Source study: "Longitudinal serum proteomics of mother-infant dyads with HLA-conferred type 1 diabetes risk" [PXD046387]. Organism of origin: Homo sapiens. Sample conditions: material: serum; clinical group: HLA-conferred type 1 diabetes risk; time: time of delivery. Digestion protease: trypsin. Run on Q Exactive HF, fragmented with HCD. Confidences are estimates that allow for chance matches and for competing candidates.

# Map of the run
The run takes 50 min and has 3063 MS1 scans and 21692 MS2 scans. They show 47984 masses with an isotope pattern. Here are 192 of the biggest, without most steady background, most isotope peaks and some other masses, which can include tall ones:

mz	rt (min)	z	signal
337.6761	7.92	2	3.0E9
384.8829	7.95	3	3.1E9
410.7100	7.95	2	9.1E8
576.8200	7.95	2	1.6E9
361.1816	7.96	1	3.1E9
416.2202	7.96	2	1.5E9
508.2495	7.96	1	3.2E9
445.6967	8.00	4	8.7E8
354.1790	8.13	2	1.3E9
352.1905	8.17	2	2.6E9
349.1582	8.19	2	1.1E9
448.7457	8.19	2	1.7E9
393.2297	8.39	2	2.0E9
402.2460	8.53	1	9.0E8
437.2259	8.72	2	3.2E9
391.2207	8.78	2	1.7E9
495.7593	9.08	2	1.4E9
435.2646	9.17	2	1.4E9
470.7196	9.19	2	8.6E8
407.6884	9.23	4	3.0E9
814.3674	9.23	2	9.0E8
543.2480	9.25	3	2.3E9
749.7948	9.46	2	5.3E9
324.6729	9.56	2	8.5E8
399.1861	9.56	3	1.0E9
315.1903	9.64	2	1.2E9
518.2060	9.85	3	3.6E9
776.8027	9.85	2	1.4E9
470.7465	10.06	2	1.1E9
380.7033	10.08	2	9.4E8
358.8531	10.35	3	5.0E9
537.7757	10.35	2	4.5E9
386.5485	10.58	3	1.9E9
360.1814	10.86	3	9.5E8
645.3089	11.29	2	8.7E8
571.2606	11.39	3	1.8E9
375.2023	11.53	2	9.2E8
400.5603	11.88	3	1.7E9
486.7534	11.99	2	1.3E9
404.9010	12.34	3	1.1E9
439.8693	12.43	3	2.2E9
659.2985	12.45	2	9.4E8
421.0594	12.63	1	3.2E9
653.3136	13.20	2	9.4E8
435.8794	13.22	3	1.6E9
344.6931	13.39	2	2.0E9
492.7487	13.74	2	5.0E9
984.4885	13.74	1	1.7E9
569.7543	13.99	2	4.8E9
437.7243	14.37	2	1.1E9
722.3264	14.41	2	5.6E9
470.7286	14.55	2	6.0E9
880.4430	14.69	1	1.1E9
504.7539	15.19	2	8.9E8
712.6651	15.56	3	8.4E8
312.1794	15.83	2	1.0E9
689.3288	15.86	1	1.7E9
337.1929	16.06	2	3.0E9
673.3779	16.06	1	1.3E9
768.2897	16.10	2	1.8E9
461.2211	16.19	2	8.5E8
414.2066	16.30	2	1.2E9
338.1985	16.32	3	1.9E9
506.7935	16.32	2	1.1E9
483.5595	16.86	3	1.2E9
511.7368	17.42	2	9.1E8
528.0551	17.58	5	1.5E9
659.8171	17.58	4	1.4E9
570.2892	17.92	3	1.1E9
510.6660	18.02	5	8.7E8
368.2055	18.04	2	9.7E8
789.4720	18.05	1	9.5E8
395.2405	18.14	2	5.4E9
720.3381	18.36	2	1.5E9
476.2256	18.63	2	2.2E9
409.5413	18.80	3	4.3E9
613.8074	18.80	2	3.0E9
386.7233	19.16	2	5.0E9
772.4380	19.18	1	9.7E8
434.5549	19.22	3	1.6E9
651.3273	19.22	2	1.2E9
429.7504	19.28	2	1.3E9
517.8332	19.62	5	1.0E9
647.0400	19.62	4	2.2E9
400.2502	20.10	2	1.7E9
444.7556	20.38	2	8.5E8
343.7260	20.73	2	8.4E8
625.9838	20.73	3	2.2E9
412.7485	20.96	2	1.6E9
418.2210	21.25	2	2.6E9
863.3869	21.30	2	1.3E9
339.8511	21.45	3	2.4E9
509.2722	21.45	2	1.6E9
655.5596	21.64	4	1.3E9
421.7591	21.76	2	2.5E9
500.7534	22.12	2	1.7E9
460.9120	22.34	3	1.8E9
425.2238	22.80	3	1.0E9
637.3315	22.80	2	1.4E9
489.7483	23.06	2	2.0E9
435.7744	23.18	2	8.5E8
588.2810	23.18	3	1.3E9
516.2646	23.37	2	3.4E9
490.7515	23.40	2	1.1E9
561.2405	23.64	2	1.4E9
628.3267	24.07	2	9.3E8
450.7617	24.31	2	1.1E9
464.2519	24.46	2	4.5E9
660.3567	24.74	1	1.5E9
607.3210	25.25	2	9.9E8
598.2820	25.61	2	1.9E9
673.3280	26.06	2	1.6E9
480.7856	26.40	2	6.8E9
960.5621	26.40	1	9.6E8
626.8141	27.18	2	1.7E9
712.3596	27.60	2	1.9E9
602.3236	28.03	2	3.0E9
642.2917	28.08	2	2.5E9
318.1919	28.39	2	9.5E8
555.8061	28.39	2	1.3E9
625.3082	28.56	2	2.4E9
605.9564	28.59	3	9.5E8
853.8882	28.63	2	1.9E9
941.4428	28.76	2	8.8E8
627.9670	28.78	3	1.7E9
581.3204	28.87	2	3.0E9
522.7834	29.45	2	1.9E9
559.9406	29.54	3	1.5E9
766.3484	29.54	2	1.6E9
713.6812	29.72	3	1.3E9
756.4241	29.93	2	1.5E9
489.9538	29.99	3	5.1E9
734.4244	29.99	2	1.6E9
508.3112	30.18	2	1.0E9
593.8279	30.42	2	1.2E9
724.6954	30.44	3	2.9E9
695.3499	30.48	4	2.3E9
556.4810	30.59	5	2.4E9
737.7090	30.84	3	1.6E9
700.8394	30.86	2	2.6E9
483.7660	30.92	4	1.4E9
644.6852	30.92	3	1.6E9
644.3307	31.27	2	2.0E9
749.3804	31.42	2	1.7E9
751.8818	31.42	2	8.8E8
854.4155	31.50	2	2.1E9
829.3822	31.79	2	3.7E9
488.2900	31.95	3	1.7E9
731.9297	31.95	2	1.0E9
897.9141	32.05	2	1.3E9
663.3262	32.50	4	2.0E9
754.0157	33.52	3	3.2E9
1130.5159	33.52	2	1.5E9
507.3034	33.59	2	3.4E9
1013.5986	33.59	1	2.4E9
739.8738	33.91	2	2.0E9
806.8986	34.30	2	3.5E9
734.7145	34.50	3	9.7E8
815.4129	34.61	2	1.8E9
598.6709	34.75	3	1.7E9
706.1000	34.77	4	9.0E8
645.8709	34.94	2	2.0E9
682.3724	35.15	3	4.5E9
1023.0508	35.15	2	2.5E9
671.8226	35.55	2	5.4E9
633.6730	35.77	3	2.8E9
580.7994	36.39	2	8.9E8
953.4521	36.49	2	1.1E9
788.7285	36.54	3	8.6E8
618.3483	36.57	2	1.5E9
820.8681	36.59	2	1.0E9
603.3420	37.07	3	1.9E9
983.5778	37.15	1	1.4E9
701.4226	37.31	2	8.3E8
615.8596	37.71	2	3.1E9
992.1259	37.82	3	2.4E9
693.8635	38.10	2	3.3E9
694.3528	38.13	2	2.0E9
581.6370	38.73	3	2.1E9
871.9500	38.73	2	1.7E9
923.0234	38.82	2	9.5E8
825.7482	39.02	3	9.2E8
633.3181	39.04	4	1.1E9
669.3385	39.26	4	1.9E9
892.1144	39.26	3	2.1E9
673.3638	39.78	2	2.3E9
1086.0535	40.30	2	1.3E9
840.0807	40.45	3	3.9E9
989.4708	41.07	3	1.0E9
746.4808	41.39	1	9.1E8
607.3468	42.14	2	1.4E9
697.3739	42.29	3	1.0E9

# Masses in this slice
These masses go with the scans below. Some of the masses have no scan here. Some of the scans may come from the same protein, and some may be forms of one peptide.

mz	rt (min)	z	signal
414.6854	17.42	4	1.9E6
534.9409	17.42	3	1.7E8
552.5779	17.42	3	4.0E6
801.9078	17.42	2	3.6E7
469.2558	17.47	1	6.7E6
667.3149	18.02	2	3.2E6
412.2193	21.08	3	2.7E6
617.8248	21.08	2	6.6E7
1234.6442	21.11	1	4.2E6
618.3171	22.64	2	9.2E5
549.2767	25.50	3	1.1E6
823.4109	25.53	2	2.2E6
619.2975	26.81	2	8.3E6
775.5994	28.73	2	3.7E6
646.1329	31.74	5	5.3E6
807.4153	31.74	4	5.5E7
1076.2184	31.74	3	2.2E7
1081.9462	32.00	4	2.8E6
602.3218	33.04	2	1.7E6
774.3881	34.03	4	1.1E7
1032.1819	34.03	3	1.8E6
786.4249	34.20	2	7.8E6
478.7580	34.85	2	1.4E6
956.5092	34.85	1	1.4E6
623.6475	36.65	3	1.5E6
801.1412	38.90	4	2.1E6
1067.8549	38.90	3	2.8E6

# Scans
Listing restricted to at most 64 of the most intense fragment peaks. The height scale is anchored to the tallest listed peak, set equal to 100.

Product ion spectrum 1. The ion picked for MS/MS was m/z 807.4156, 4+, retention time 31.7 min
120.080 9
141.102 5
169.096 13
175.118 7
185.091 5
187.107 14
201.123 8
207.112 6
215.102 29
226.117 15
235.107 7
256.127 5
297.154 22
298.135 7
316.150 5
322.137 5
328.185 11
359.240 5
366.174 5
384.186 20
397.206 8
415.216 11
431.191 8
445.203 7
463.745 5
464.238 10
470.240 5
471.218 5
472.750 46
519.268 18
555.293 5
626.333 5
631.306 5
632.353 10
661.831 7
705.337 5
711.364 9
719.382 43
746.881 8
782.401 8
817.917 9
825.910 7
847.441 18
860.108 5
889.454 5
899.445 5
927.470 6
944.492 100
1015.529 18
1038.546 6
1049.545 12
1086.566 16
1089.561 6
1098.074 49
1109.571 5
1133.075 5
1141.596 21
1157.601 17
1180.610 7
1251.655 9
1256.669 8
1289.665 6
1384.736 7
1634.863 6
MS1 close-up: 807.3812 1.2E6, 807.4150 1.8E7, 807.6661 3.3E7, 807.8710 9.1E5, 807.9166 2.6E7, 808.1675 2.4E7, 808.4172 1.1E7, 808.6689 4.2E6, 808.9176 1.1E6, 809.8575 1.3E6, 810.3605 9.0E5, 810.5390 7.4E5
Fragment annotation: 120.080 = Imm-F, 141.102 = int. PA-CO, 169.096 = int. PA, 175.118 = y1, 185.091 = int. SP, 187.107 = a2, 201.123 = int. LS, 207.112 = int. SF-CO, 215.102 = b2, 226.117 = int. PQ, 235.107 = int. SF, 256.127 = int. SPA, 297.154 = int. PAQ, 316.150 = int. DLS, 322.137 = int. SFS, 328.185 = b3, 359.240 = y3, 384.186 = int. SPAQ, 397.206 = b4-H2O, 415.216 = b4, 463.745 = y8-H2O++, 464.238 = y8-NH3++, 472.750 = y8++, 519.268 = y4, 631.306 = b6-H2O, 632.353 = y5, 719.382 = y6, 847.441 = y7, 860.108 = y25+++, 944.492 = y8, 1015.529 = y9, 1049.545 = y20++, 1086.566 = y10, 1089.561 = y21-NH3++, 1098.074 = y21++, 1133.075 = b23-H2O++, 1141.596 = y22++, 1157.601 = y11, 1256.669 = y12, 1289.665 = y25++, 1384.736 = y13, 1634.863 = y15
Peptide: VDLSFSPAQSPPASHAHLQVAAAPQSLC(cam)ALR
Conf.: very strong
Protein: Pregnancy zone protein (PZP, P20742)

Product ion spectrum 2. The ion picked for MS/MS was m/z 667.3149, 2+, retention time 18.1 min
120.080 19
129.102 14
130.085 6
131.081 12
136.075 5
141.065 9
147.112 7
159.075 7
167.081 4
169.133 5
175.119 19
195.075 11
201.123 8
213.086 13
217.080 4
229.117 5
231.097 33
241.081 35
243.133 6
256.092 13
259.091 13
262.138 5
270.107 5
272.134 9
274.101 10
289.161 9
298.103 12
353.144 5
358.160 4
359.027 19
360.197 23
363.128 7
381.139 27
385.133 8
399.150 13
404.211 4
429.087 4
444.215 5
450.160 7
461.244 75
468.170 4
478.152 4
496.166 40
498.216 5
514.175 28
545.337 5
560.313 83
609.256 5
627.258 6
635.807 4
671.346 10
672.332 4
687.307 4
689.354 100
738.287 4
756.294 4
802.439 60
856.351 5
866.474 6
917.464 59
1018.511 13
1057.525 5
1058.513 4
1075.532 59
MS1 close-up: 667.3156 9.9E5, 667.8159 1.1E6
Fragment annotation: 131.081 = int. GT-CO, 141.065 = int. GT-H2O, 159.075 = int. GT, 175.119 = y1, 201.123 = int. VT, 217.080 = int. TD, 229.117 = int. DL, 231.097 = a2, 241.081 = b2-H2O, 243.133 = int. LE, 256.092 = int. GTD-H2O, 259.091 = b2, 272.134 = y2-NH3, 274.101 = int. GTD, 289.161 = y2, 298.103 = b3-H2O, 358.160 = int. DLE, 360.197 = y3, 399.150 = b4-H2O, 444.215 = y4-NH3, 461.244 = y4, 514.175 = b5-H2O, 560.313 = y5, 627.258 = b6-H2O, 671.346 = y6-H2O, 672.332 = y6-NH3, 689.354 = y6, 756.294 = b7-H2O, 802.439 = y7, 917.464 = y8, 1018.511 = y9, 1057.525 = y10-H2O, 1058.513 = y10-NH3, 1075.532 = y10
Peptide: EEGTDLEVTANR
Conf.: very strong
Protein: Pregnancy zone protein (PZP, P20742)

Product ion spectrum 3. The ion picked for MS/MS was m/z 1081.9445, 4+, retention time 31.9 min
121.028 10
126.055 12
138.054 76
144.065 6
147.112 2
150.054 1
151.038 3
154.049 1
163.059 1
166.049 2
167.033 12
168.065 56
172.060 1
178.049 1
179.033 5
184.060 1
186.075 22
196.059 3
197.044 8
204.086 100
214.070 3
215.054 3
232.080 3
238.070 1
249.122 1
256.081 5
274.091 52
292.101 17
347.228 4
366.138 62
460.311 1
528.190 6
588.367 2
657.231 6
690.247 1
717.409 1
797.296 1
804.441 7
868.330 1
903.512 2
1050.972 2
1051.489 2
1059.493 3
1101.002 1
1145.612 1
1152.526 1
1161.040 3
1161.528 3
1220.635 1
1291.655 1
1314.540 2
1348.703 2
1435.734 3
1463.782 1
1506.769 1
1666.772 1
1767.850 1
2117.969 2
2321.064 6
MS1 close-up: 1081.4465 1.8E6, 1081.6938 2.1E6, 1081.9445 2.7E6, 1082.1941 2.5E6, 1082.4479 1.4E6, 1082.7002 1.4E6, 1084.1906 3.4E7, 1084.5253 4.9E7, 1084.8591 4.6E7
Fragment annotation: 138.054 = HexNAc fragment, 144.065 = HexNAc fragment, 147.112 = y1, 168.065 = HexNAc-2H2O, 186.075 = HexNAc-H2O, 204.086 = HexNAc, 249.122 = b2, 274.091 = NeuAc-H2O, 292.101 = NeuAc, 347.228 = y3, 366.138 = HexHexNAc, 460.311 = y4, 528.190 = Hex2HexNAc, 588.367 = y5, 657.231 = HexHexNAcNeuAc, 717.409 = y6, 797.296 = b7-H2O, 804.441 = y7, 868.330 = b8-H2O, 903.512 = y8, 1059.493 = Y0++, 1145.612 = y11, 1161.040 = Y1++, 1314.540 = b13, 2117.969 = Y0, 2321.064 = Y1
Peptide: TFSSMTC(cam)ASGAN(HexNAc4Hex5NeuAc2)VSEQLSLK isolated at M+2
Conf.: strong
Protein: Pregnancy zone protein (PZP, P20742)

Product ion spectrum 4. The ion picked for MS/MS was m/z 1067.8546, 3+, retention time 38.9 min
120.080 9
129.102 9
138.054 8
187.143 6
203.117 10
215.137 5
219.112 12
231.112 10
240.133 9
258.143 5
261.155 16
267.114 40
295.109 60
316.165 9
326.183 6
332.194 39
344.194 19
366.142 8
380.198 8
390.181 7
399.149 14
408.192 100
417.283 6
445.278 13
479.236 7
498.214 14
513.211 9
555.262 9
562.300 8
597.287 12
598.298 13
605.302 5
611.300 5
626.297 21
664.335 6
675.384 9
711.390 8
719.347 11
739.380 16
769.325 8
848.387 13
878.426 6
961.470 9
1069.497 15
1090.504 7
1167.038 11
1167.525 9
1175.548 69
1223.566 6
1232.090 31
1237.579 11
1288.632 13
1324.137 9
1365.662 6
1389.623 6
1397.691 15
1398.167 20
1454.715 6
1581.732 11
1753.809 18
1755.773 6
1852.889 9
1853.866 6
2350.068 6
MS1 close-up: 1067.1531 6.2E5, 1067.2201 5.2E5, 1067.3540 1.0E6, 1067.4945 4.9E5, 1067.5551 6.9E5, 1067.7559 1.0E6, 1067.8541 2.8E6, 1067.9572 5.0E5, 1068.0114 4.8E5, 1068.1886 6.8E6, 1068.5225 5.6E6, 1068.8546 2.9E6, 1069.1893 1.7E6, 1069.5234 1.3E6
Fragment annotation: 120.080 = Imm-F, 129.102 = y1-H2O, 219.112 = int. FA, 231.112 = b2-CH4SO, 240.133 = int. EK-H2O, 258.143 = int. EK, 261.155 = y2, 267.114 = a2, 295.109 = b2, 332.194 = y3, 344.194 = b3-CH4SO, 380.198 = a3, 390.181 = b3-H2O, 399.149 = int. PDGE, 408.192 = b3, 445.278 = y4, 498.214 = int. PDGEV, 555.262 = b4, 562.300 = b5-CH4SO, 597.287 = int. PDGEVV, 598.298 = a5, 605.302 = y5, 626.297 = b5, 675.384 = b6-CH4SO, 711.390 = a6, 719.347 = y6, 739.380 = b6, 848.387 = y7, 961.470 = y8, 1069.497 = y19++, 1090.504 = y9, 1167.038 = y21-NH3++, 1175.548 = y21++, 1223.566 = y22-NH3++, 1232.090 = y22++, 1237.579 = y10, 1288.632 = y23++, 1324.137 = y24++, 1365.662 = y11, 1397.691 = y25++, 1581.732 = y13, 1753.809 = y15, 1852.889 = y16, 2350.068 = y21
Peptide: M(ox)FIFAILPDGEVVGDSEKFEIENC(cam)LANK
Conf.: very strong
Protein: Pregnancy zone protein (PZP, P20742)

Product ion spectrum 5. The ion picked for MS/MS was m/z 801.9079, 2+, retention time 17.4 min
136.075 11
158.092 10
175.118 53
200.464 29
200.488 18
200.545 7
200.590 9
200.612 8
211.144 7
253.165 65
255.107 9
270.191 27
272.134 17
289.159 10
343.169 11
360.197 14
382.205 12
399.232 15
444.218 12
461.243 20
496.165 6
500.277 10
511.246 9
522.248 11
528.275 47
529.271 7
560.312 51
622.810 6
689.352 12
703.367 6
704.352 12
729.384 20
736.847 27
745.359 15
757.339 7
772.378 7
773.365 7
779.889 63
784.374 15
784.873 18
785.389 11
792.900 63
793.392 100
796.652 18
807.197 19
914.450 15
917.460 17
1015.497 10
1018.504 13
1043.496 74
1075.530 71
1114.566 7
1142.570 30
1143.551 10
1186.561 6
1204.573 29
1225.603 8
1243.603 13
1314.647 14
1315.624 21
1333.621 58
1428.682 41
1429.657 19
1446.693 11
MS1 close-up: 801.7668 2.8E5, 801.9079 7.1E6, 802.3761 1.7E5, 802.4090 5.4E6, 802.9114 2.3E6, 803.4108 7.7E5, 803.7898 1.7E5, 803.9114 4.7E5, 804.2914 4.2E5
Relative to scan 2, the neutral mass is about 269.19 Da heavier. Shared peaks include that scan's y2, y3, y4, y5, y6, y8, y9 and y10. Shifted by that mass: scan 2's b2 to 528.275 (b4 here).
Fragment annotation: 158.092 = y1-NH3, 175.118 = y1, 253.165 = b2-NH3, 270.191 = b2, 272.134 = y2-NH3, 289.159 = y2, 343.169 = y3-NH3, 360.197 = y3, 382.205 = b3-NH3, 399.232 = b3, 444.218 = y4-NH3, 461.243 = y4, 500.277 = a4, 511.246 = b4-NH3, 522.248 = b9++, 528.275 = b4, 529.271 = y10-H2O++, 560.312 = y5, 689.352 = y6, 736.847 = y13-NH3++, 745.359 = y13++, 792.900 = precursor-H2O++, 793.392 = precursor-NH3++, 914.450 = b8, 917.460 = y8, 1015.497 = a9, 1018.504 = y9, 1043.496 = b9, 1075.530 = y10, 1114.566 = a10, 1142.570 = b10, 1186.561 = y11-H2O, 1204.573 = y11, 1225.603 = b11-H2O, 1243.603 = b11, 1314.647 = b12, 1315.624 = y12-H2O, 1333.621 = y12, 1428.682 = b13
Peptide: IREEGTDLEVTANR
Conf.: very strong
Protein: Pregnancy zone protein (PZP, P20742)

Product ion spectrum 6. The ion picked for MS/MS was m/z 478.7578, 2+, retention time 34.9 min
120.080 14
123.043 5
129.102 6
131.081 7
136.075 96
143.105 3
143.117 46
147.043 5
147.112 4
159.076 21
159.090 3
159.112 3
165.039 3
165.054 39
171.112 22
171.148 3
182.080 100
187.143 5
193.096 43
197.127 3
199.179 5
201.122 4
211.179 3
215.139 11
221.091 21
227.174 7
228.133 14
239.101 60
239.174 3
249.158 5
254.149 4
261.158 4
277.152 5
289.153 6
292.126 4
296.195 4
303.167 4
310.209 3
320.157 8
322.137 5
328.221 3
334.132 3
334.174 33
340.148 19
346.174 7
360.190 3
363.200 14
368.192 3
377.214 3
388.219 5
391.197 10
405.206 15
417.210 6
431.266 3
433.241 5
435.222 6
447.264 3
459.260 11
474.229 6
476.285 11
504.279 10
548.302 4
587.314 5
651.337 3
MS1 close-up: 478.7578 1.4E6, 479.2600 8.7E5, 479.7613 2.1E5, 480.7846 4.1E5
Fragment annotation: 131.081 = int. TG-CO, 136.075 = Imm-Y, 143.117 = a2, 159.076 = int. TG, 171.112 = b2, 182.080 = y1, 187.143 = int. IT-CO, 197.127 = int. IT-H2O, 199.179 = int. LI-CO, 215.139 = int. IT, 221.091 = y2-H2O, 227.174 = int. LI, 228.133 = b3, 239.101 = y2, 249.158 = int. YL-CO, 277.152 = int. YL, 310.209 = int. LIT-H2O, 320.157 = int. VGY, 322.137 = y3-H2O, 328.221 = int. LIT, 334.174 = int. GYL, 340.148 = y3, 363.200 = a4, 391.197 = b4, 433.241 = int. VGYL, 435.222 = y4-H2O, 476.285 = a5, 504.279 = b5, 548.302 = y5-H2O
Peptide: AVGYLITGY
Conf.: very strong
Protein: Pregnancy zone protein (PZP, P20742)

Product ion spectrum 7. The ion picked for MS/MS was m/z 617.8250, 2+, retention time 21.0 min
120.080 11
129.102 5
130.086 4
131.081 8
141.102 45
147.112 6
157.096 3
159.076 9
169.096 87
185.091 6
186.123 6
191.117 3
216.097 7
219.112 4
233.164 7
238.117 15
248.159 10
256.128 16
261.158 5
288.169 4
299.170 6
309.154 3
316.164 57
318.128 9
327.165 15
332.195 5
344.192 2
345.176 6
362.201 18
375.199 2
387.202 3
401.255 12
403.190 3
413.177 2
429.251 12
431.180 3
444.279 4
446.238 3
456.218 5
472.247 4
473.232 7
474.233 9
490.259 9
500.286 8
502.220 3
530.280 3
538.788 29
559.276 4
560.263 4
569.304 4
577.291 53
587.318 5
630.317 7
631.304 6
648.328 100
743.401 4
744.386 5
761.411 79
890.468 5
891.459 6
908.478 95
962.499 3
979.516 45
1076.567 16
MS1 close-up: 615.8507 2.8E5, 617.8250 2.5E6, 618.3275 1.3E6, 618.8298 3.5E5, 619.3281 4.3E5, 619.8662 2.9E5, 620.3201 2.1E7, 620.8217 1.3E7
Fragment annotation: 120.080 = Imm-F, 129.102 = y1-H2O, 130.086 = y1-NH3, 131.081 = a2, 141.102 = int. PA-CO, 147.112 = y1, 157.096 = int. SP-CO, 159.076 = b2, 169.096 = int. PA, 185.091 = int. SP, 191.117 = int. AF-CO, 216.097 = int. SQ, 219.112 = int. AF, 233.164 = int. FL-CO, 238.117 = b3-H2O, 248.159 = y2, 256.128 = b3, 261.158 = int. FL, 299.170 = a4, 309.154 = b4-H2O, 316.164 = int. PAF, 327.165 = b4, 332.195 = int. AFL, 344.192 = y3-H2O, 345.176 = y3-NH3, 362.201 = y3, 446.238 = a5, 456.218 = b5-H2O, 472.247 = y4-H2O, 473.232 = y4-NH3, 474.233 = b5, 490.259 = y4, 500.286 = int. PAFLA, 530.280 = y10-NH3++, 538.788 = y10++, 559.276 = y5-H2O, 560.263 = y5-NH3, 569.304 = b6-H2O, 577.291 = y5, 587.318 = b6, 630.317 = y6-H2O, 631.304 = y6-NH3, 648.328 = y6, 743.401 = y7-H2O, 744.386 = y7-NH3, 761.411 = y7, 890.468 = y8-H2O, 891.459 = y8-NH3, 908.478 = y8, 979.516 = y9, 1076.567 = y10
Peptide: ASPAFLASQNTK
Conf.: very strong
Protein: Pregnancy zone protein (PZP, P20742)

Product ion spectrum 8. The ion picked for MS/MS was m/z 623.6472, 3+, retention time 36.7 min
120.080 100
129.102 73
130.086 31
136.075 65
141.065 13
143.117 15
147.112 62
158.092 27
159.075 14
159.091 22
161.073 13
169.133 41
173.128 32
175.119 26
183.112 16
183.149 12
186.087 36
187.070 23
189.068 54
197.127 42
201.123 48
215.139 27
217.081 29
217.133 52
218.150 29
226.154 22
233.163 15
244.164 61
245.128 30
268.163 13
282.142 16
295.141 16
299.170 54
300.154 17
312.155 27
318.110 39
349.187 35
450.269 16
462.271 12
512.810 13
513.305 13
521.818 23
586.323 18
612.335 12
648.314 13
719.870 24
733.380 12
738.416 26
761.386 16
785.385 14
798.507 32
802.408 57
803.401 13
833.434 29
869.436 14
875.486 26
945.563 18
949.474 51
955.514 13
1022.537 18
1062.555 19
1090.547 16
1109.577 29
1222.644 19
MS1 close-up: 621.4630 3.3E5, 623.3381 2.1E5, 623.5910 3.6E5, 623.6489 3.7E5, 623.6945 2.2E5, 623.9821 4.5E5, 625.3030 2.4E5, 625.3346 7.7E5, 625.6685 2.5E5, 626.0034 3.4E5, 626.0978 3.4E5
Fragment annotation: 120.080 = Imm-F, 129.102 = y1-H2O, 130.086 = y1-NH3, 136.075 = Imm-Y, 147.112 = y1, 161.073 = a2, 189.068 = b2, 201.123 = y2-NH3, 218.150 = y2, 282.142 = int. GEL-H2O, 300.154 = int. GEL, 318.110 = b3, 349.187 = y3, 462.271 = y4, 719.870 = y12++, 738.416 = y6, 869.436 = y15++, 875.486 = y7, 1022.537 = y8, 1109.577 = y9, 1222.644 = y10
Peptide: MGELSELSFHYLIMAK
Conf.: very strong
Protein: Pregnancy zone protein (PZP, P20742)

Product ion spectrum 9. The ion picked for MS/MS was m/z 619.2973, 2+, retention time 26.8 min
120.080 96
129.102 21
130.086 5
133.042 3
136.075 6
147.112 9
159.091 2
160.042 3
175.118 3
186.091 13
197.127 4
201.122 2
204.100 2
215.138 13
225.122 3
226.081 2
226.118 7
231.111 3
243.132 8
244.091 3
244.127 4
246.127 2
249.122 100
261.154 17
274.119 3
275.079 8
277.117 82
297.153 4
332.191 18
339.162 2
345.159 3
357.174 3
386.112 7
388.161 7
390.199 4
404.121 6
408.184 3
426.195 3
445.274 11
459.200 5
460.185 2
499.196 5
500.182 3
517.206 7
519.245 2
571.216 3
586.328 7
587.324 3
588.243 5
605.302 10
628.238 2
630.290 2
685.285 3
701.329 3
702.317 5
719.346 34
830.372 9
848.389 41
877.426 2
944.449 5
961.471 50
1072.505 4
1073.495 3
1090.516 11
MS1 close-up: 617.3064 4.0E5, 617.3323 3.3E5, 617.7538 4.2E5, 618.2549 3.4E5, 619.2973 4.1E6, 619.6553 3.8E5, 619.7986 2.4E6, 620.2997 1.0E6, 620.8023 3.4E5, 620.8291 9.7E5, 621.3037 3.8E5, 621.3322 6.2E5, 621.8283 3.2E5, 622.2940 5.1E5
Relative to scan 4, the neutral mass is about 1963.96 Da lighter. The peaks in common include scan 4's y2, y3, y4, y5, y6, y7, y8 and y9.
Fragment annotation: 120.080 = Imm-F, 129.102 = y1-H2O, 130.086 = y1-NH3, 133.042 = Imm-C(cam), 147.112 = y1, 215.138 = int. EI-CO, 225.122 = int. EI-H2O, 226.081 = int. EN-H2O, 243.132 = int. EI, 244.091 = int. EN, 244.127 = y2-NH3, 246.127 = int. C(cam)L-CO, 249.122 = a2, 261.154 = y2, 274.119 = int. C(cam)L, 275.079 = int. NC(cam), 277.117 = b2, 332.191 = y3, 339.162 = int. IEN-H2O, 345.159 = int. C(cam)LA, 357.174 = int. IEN, 386.112 = int. ENC(cam)-H2O, 388.161 = int. NC(cam)L, 390.199 = b3, 404.121 = int. ENC(cam), 445.274 = y4, 459.200 = int. NC(cam)LA, 517.206 = int. IENC(cam), 519.245 = b4, 605.302 = y5, 702.317 = y6-NH3, 719.346 = y6, 830.372 = y7-H2O, 848.389 = y7, 944.449 = y8-NH3, 961.471 = y8, 1072.505 = y9-H2O, 1073.495 = y9-NH3, 1090.516 = y9
Peptide: FEIENC(cam)LANK
Conf.: very strong
Protein: Pregnancy zone protein (PZP, P20742)

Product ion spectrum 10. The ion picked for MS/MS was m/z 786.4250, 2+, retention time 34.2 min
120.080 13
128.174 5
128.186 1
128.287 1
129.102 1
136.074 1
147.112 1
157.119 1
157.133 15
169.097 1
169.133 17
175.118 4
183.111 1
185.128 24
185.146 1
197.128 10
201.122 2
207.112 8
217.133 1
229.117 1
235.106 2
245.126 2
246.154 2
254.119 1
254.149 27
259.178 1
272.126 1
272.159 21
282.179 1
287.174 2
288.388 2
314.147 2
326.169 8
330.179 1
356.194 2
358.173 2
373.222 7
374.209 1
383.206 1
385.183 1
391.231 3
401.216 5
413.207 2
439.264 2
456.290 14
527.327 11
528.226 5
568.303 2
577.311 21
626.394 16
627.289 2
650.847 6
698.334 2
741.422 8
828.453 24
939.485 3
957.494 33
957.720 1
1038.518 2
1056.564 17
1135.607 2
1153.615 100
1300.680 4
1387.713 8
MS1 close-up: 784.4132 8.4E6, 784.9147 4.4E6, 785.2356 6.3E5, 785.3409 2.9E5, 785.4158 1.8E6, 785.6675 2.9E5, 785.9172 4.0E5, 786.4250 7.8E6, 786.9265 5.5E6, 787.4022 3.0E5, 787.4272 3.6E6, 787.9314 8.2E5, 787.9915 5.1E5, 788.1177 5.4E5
Fragment annotation: 120.080 = Imm-F, 157.133 = a2, 169.097 = int. AP, 169.133 = int. PV-CO, 175.118 = y1, 183.111 = int. LS-H2O, 185.128 = b2, 197.128 = int. PV, 201.122 = int. LS, 207.112 = int. SF-CO, 217.133 = int. FP-CO, 229.117 = int. VE, 235.106 = int. SF, 245.126 = int. FP, 246.154 = y2, 254.149 = b3-H2O, 272.159 = b3, 282.179 = int. API, 326.169 = int. PVE, 401.216 = b4-H2O, 439.264 = y4-NH3, 456.290 = y4, 527.327 = y5, 528.226 = int. PVESD, 568.303 = y11-H2O++, 577.311 = y11++, 626.394 = y6, 650.847 = y12++, 741.422 = y7, 828.453 = y8, 939.485 = y9-H2O, 957.494 = y9, 1056.564 = y10, 1135.607 = y11-H2O, 1153.615 = y11, 1300.680 = y12, 1387.713 = y13
Peptide: ALSFPVESDVAPIAR
Conf.: very strong
Protein: Pregnancy zone protein (PZP, P20742)

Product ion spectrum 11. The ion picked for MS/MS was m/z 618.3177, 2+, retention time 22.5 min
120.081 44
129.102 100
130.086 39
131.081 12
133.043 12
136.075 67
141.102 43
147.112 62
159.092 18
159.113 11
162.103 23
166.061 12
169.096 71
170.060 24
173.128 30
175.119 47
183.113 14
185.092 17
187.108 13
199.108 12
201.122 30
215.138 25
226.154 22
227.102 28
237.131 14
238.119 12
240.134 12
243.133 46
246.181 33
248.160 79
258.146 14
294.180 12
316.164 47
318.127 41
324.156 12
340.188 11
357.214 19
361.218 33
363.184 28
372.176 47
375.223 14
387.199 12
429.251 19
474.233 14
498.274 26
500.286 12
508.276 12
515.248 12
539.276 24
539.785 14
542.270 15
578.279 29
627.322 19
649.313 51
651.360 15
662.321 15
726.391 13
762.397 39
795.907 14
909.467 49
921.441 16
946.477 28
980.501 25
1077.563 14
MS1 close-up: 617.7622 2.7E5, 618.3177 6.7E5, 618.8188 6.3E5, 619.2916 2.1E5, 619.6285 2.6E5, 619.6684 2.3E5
Relative to scan 7, the neutral mass is about 0.99 Da heavier. Recurring here: that scan's b5, y1 and y2. Shifted by that mass: scan 7's y3 to 363.184, y5 to 578.279, y6 to 649.313, y7 to 762.397, y8 to 909.467.
Fragment annotation: 120.081 = Imm-F, 129.102 = y1-H2O, 130.086 = y1-NH3, 131.081 = a2, 147.112 = y1, 238.119 = b3-H2O, 248.160 = y2, 316.164 = int. PAF, 363.184 = y3, 429.251 = int. PAFL, 474.233 = b5, 500.286 = int. PAFLA, 539.276 = y10++, 578.279 = y5, 649.313 = y6, 762.397 = y7, 909.467 = y8, 980.501 = y9, 1077.563 = y10
Peptide: ASPAFLASQN(deam)TK
Conf.: very strong
Protein: Pregnancy zone protein (PZP, P20742)

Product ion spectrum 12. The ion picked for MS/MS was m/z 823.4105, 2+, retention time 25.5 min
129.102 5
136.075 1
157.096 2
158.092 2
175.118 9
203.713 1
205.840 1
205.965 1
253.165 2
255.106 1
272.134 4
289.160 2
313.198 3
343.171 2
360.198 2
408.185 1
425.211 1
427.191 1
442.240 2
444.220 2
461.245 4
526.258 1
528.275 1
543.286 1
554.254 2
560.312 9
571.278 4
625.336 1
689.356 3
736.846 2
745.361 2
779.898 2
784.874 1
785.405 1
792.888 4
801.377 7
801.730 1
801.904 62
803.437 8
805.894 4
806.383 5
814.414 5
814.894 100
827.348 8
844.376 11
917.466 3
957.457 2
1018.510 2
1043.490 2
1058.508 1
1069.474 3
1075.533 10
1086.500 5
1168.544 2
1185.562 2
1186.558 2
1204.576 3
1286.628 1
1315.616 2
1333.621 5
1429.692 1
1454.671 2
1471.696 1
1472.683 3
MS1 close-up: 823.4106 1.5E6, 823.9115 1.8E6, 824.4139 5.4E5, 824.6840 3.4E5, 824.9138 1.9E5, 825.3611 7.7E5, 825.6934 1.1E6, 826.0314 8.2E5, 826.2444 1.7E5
Relative to scan 5, the neutral mass is about 43.01 Da heavier. The peaks in common include that scan's y5, y6, y8, y9, y10, y11, y12 and y13++. Shifted by that mass: scan 5's b2 to 313.198, b3 to 442.240, b4 to 571.278, b8 to 957.457, b9 to 1086.500.
Fragment annotation: 129.102 = a1, 157.096 = b1, 158.092 = y1-NH3, 175.118 = y1, 272.134 = y2-NH3, 289.160 = y2, 313.198 = b2, 343.171 = y3-NH3, 360.198 = y3, 425.211 = b3-NH3, 442.240 = b3, 444.220 = y4-NH3, 461.245 = y4, 543.286 = y5-NH3, 554.254 = b4-NH3, 560.312 = y5, 571.278 = b4, 689.356 = y6, 736.846 = y13-NH3++, 745.361 = y13++, 785.405 = y7-NH3, 814.894 = precursor-NH3++, 827.348 = b7-NH3, 844.376 = b7, 917.466 = y8, 957.457 = b8, 1018.510 = y9, 1058.508 = y10-NH3, 1069.474 = b9-NH3, 1075.533 = y10, 1086.500 = b9, 1168.544 = b10-NH3, 1185.562 = b10, 1186.558 = y11-H2O, 1204.576 = y11, 1286.628 = b11, 1315.616 = y12-H2O, 1333.621 = y12, 1454.671 = b13-NH3, 1471.696 = b13, 1472.683 = y13-NH3
Peptide: (carb)-IREEGTDLEVTANR
Conf.: strong
Protein: Pregnancy zone protein (PZP, P20742)

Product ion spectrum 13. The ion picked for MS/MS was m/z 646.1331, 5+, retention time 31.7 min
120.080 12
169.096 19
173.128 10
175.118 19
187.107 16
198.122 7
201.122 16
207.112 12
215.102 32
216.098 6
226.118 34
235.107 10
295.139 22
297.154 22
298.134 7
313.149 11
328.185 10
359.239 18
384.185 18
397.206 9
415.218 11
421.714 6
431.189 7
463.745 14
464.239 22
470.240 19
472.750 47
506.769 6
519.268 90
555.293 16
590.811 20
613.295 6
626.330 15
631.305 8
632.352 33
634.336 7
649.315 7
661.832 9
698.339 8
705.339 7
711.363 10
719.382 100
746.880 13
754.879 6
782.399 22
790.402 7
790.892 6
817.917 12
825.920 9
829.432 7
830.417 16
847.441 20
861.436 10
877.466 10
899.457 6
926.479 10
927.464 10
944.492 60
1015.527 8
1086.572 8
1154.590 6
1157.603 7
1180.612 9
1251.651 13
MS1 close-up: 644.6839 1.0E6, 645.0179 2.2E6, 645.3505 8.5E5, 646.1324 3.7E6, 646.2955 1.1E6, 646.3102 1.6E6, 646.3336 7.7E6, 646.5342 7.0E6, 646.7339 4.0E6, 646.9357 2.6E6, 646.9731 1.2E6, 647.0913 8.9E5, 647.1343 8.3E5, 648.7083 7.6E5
The same neutral mass as scan 1, at another charge and at about the same time. Shared peaks include that scan's y5, y6, y7, y8, y8++, y9, y10 and y11.
Fragment annotation: 120.080 = Imm-F, 169.096 = int. PA, 173.128 = int. LS-CO, 175.118 = y1, 187.107 = a2, 198.122 = int. PQ-CO, 201.122 = int. LS, 207.112 = int. SF-CO, 215.102 = b2, 216.098 = int. QS, 226.118 = int. PQ, 235.107 = int. SF, 295.139 = int. QSP-H2O, 297.154 = int. PAQ, 313.149 = int. QSP, 328.185 = b3, 359.239 = y3, 384.185 = int. SPAQ, 397.206 = b4-H2O, 415.218 = b4, 463.745 = y8-H2O++, 464.239 = y8-NH3++, 472.750 = y8++, 519.268 = y4, 631.305 = b6-H2O, 632.352 = y5, 649.315 = b6, 719.382 = y6, 829.432 = y7-H2O, 830.417 = y7-NH3, 847.441 = y7, 926.479 = y8-H2O, 944.492 = y8, 1015.527 = y9, 1086.572 = y10, 1157.603 = y11
Peptide: VDLSFSPAQSPPASHAHLQVAAAPQSLC(cam)ALR
Conf.: strong
Protein: Pregnancy zone protein (PZP, P20742)

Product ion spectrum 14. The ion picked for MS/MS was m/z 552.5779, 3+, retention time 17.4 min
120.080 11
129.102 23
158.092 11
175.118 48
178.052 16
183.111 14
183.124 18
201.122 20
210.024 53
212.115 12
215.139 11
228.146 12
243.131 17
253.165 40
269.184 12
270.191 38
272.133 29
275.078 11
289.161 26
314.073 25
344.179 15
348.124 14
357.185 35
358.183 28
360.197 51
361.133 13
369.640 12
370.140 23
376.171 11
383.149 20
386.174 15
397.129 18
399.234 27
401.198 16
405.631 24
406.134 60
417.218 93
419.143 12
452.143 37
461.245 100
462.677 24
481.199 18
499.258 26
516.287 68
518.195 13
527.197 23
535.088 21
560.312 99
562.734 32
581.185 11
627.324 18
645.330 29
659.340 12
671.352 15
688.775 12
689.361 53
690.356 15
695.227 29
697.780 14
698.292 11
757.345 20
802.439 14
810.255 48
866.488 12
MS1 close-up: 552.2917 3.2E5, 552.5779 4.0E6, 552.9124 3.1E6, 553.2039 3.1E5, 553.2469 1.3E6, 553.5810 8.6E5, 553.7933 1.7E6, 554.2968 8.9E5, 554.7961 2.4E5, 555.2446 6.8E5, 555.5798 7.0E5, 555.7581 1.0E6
Compared with scan 5, the neutral mass is about 52.91 Da heavier. The peaks in common include that scan's b2, y1, y2, y3, y4, y5 and y6. Shifted by that mass: scan 5's b3 to 452.143, b4 to 581.185.
Fragment annotation: 158.092 = y1-NH3, 175.118 = y1, 253.165 = b2-NH3, 270.191 = b2, 272.133 = y2-NH3, 289.161 = y2, 360.197 = y3, 401.198 = int. EVTA, 452.143 = b3, 461.245 = y4, 560.312 = y5, 581.185 = b4, 689.361 = y6, 802.439 = y7
Peptide: IREEGTDLEVTANR + an iron(III) ion in place of three protons (+52.911 Da) (site open)
Conf.: strong
Protein: Pregnancy zone protein (PZP, P20742)

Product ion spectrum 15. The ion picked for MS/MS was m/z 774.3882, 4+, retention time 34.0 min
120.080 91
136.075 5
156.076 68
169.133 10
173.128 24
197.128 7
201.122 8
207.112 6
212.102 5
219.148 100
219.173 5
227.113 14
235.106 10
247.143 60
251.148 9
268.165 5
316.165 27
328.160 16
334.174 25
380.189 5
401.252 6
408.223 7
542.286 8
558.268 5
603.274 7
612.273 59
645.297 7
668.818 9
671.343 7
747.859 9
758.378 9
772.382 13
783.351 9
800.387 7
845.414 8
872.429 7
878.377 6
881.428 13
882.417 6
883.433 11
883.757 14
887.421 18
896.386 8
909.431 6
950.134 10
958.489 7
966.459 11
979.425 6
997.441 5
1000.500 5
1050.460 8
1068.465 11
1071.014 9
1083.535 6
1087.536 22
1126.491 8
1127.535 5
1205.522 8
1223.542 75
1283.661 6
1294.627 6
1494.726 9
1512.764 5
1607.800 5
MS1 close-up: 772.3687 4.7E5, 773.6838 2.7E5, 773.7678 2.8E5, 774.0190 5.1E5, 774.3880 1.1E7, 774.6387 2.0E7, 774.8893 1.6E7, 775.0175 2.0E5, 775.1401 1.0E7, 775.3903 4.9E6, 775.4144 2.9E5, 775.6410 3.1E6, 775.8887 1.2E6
Fragment annotation: 120.080 = Imm-F, 136.075 = Imm-Y, 156.076 = y1, 169.133 = int. PV-CO, 173.128 = int. SL-CO, 197.128 = int. PV, 201.122 = int. SL, 207.112 = int. FS-CO, 219.148 = a2, 227.113 = y2, 235.106 = int. FS, 247.143 = b2, 251.148 = int. IH, 268.165 = int. PVA, 316.165 = b3-H2O, 328.160 = y3, 334.174 = b3, 380.189 = int. HLE, 542.286 = y5, 603.274 = y11-H2O++, 612.273 = y11++, 668.818 = y12++, 747.859 = y14++, 772.382 = y7, 872.429 = y17-H2O++, 881.428 = y17++, 883.433 = y25+++, 909.431 = y8, 950.134 = y27+++, 966.459 = y9, 1071.014 = y20++, 1126.491 = y10, 1205.522 = y11-H2O, 1223.542 = y11
Peptide: VFSLSGSYIHLEPVAGTLPC(cam)GHTETITAH
Conf.: very strong
Protein: Pregnancy zone protein (PZP, P20742)

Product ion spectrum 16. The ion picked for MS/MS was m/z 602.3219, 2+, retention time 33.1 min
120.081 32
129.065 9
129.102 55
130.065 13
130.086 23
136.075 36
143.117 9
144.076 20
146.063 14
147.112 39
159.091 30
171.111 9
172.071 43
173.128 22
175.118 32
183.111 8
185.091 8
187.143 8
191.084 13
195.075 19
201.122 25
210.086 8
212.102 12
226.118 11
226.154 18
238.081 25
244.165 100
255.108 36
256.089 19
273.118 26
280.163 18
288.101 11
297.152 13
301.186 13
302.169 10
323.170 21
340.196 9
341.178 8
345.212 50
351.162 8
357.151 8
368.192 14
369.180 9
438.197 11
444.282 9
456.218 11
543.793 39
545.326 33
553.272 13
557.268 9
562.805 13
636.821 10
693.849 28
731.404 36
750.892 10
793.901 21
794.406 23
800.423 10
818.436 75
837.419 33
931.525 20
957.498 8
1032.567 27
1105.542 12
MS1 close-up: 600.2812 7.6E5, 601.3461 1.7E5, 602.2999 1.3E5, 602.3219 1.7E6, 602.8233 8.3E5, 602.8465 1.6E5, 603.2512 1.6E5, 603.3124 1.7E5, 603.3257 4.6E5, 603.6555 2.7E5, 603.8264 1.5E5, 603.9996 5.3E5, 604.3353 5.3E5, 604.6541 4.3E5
Fragment annotation: 129.102 = y1-H2O, 130.086 = y1-NH3, 144.076 = a1, 147.112 = y1, 159.091 = Imm-W, 172.071 = b1, 173.128 = int. LS-CO, 183.111 = int. LS-H2O, 201.122 = int. LS, 226.154 = y2-H2O, 244.165 = y2, 255.108 = b2-H2O, 256.089 = b2-NH3, 273.118 = b2, 302.169 = int. TLS, 345.212 = y3, 368.192 = b3-H2O, 444.282 = y4, 545.326 = y5, 731.404 = y6, 800.423 = y7-H2O, 818.436 = y7, 931.525 = y8, 1032.567 = y9
Peptide: (carb)-QTLSWTVTPK
Conf.: strong
Protein: Pregnancy zone protein (PZP, P20742)

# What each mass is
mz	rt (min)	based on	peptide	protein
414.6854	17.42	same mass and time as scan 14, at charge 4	IREEGTDLEVTANR + an iron(III) ion in place of three protons (+52.911 Da) (site open)	PZP
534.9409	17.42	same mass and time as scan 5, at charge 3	IREEGTDLEVTANR	PZP
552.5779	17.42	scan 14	IREEGTDLEVTANR with an iron(III) ion in place of three protons (+52.911 Da) (unlocalised)	PZP
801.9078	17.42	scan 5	IREEGTDLEVTANR	PZP
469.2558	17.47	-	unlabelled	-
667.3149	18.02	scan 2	EEGTDLEVTANR	PZP
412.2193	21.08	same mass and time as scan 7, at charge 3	ASPAFLASQNTK	PZP
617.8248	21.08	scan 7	ASPAFLASQNTK	PZP
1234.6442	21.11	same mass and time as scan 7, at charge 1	ASPAFLASQNTK	PZP
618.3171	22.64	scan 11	ASPAFLASQN(deam)TK	PZP
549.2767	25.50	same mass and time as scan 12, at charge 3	(carb)-IREEGTDLEVTANR	PZP
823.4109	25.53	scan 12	(carb)-IREEGTDLEVTANR	PZP
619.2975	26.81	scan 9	FEIENC(cam)LANK	PZP
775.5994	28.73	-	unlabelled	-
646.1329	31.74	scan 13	VDLSFSPAQSPPASHAHLQVAAAPQSLC(cam)ALR	PZP
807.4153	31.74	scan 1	VDLSFSPAQSPPASHAHLQVAAAPQSLC(cam)ALR	PZP
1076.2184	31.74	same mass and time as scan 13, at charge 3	VDLSFSPAQSPPASHAHLQVAAAPQSLC(cam)ALR	PZP
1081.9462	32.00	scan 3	TFSSMTC(cam)ASGAN(HexNAc4Hex5NeuAc2)VSEQLSLK isolated at M+2	PZP
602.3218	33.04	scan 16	(carb)-QTLSWTVTPK	PZP
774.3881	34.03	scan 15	VFSLSGSYIHLEPVAGTLPC(cam)GHTETITAH	PZP
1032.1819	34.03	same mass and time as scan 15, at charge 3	VFSLSGSYIHLEPVAGTLPC(cam)GHTETITAH	PZP
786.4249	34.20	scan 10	ALSFPVESDVAPIAR	PZP
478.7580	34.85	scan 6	AVGYLITGY	PZP
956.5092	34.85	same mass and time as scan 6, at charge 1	AVGYLITGY	PZP
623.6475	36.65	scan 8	MGELSELSFHYLIMAK	PZP
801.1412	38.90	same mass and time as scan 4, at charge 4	M(ox)FIFAILPDGEVVGDSEKFEIENC(cam)LANK	PZP
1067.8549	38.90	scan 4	M(ox)FIFAILPDGEVVGDSEKFEIENC(cam)LANK	PZP

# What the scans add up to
- Scans 1, 2, 3, 4, 5, 6, 7, 8, 9, 10, 11, 12, 13, 14, 15 and 16: 12 peptides of Pregnancy zone protein (PZP, P20742). These scans cover residues 322-335, 447-475, 483-498, 521-594, 836-847, 860-869, 921-940 and 1010-1018 of its 1482 residues.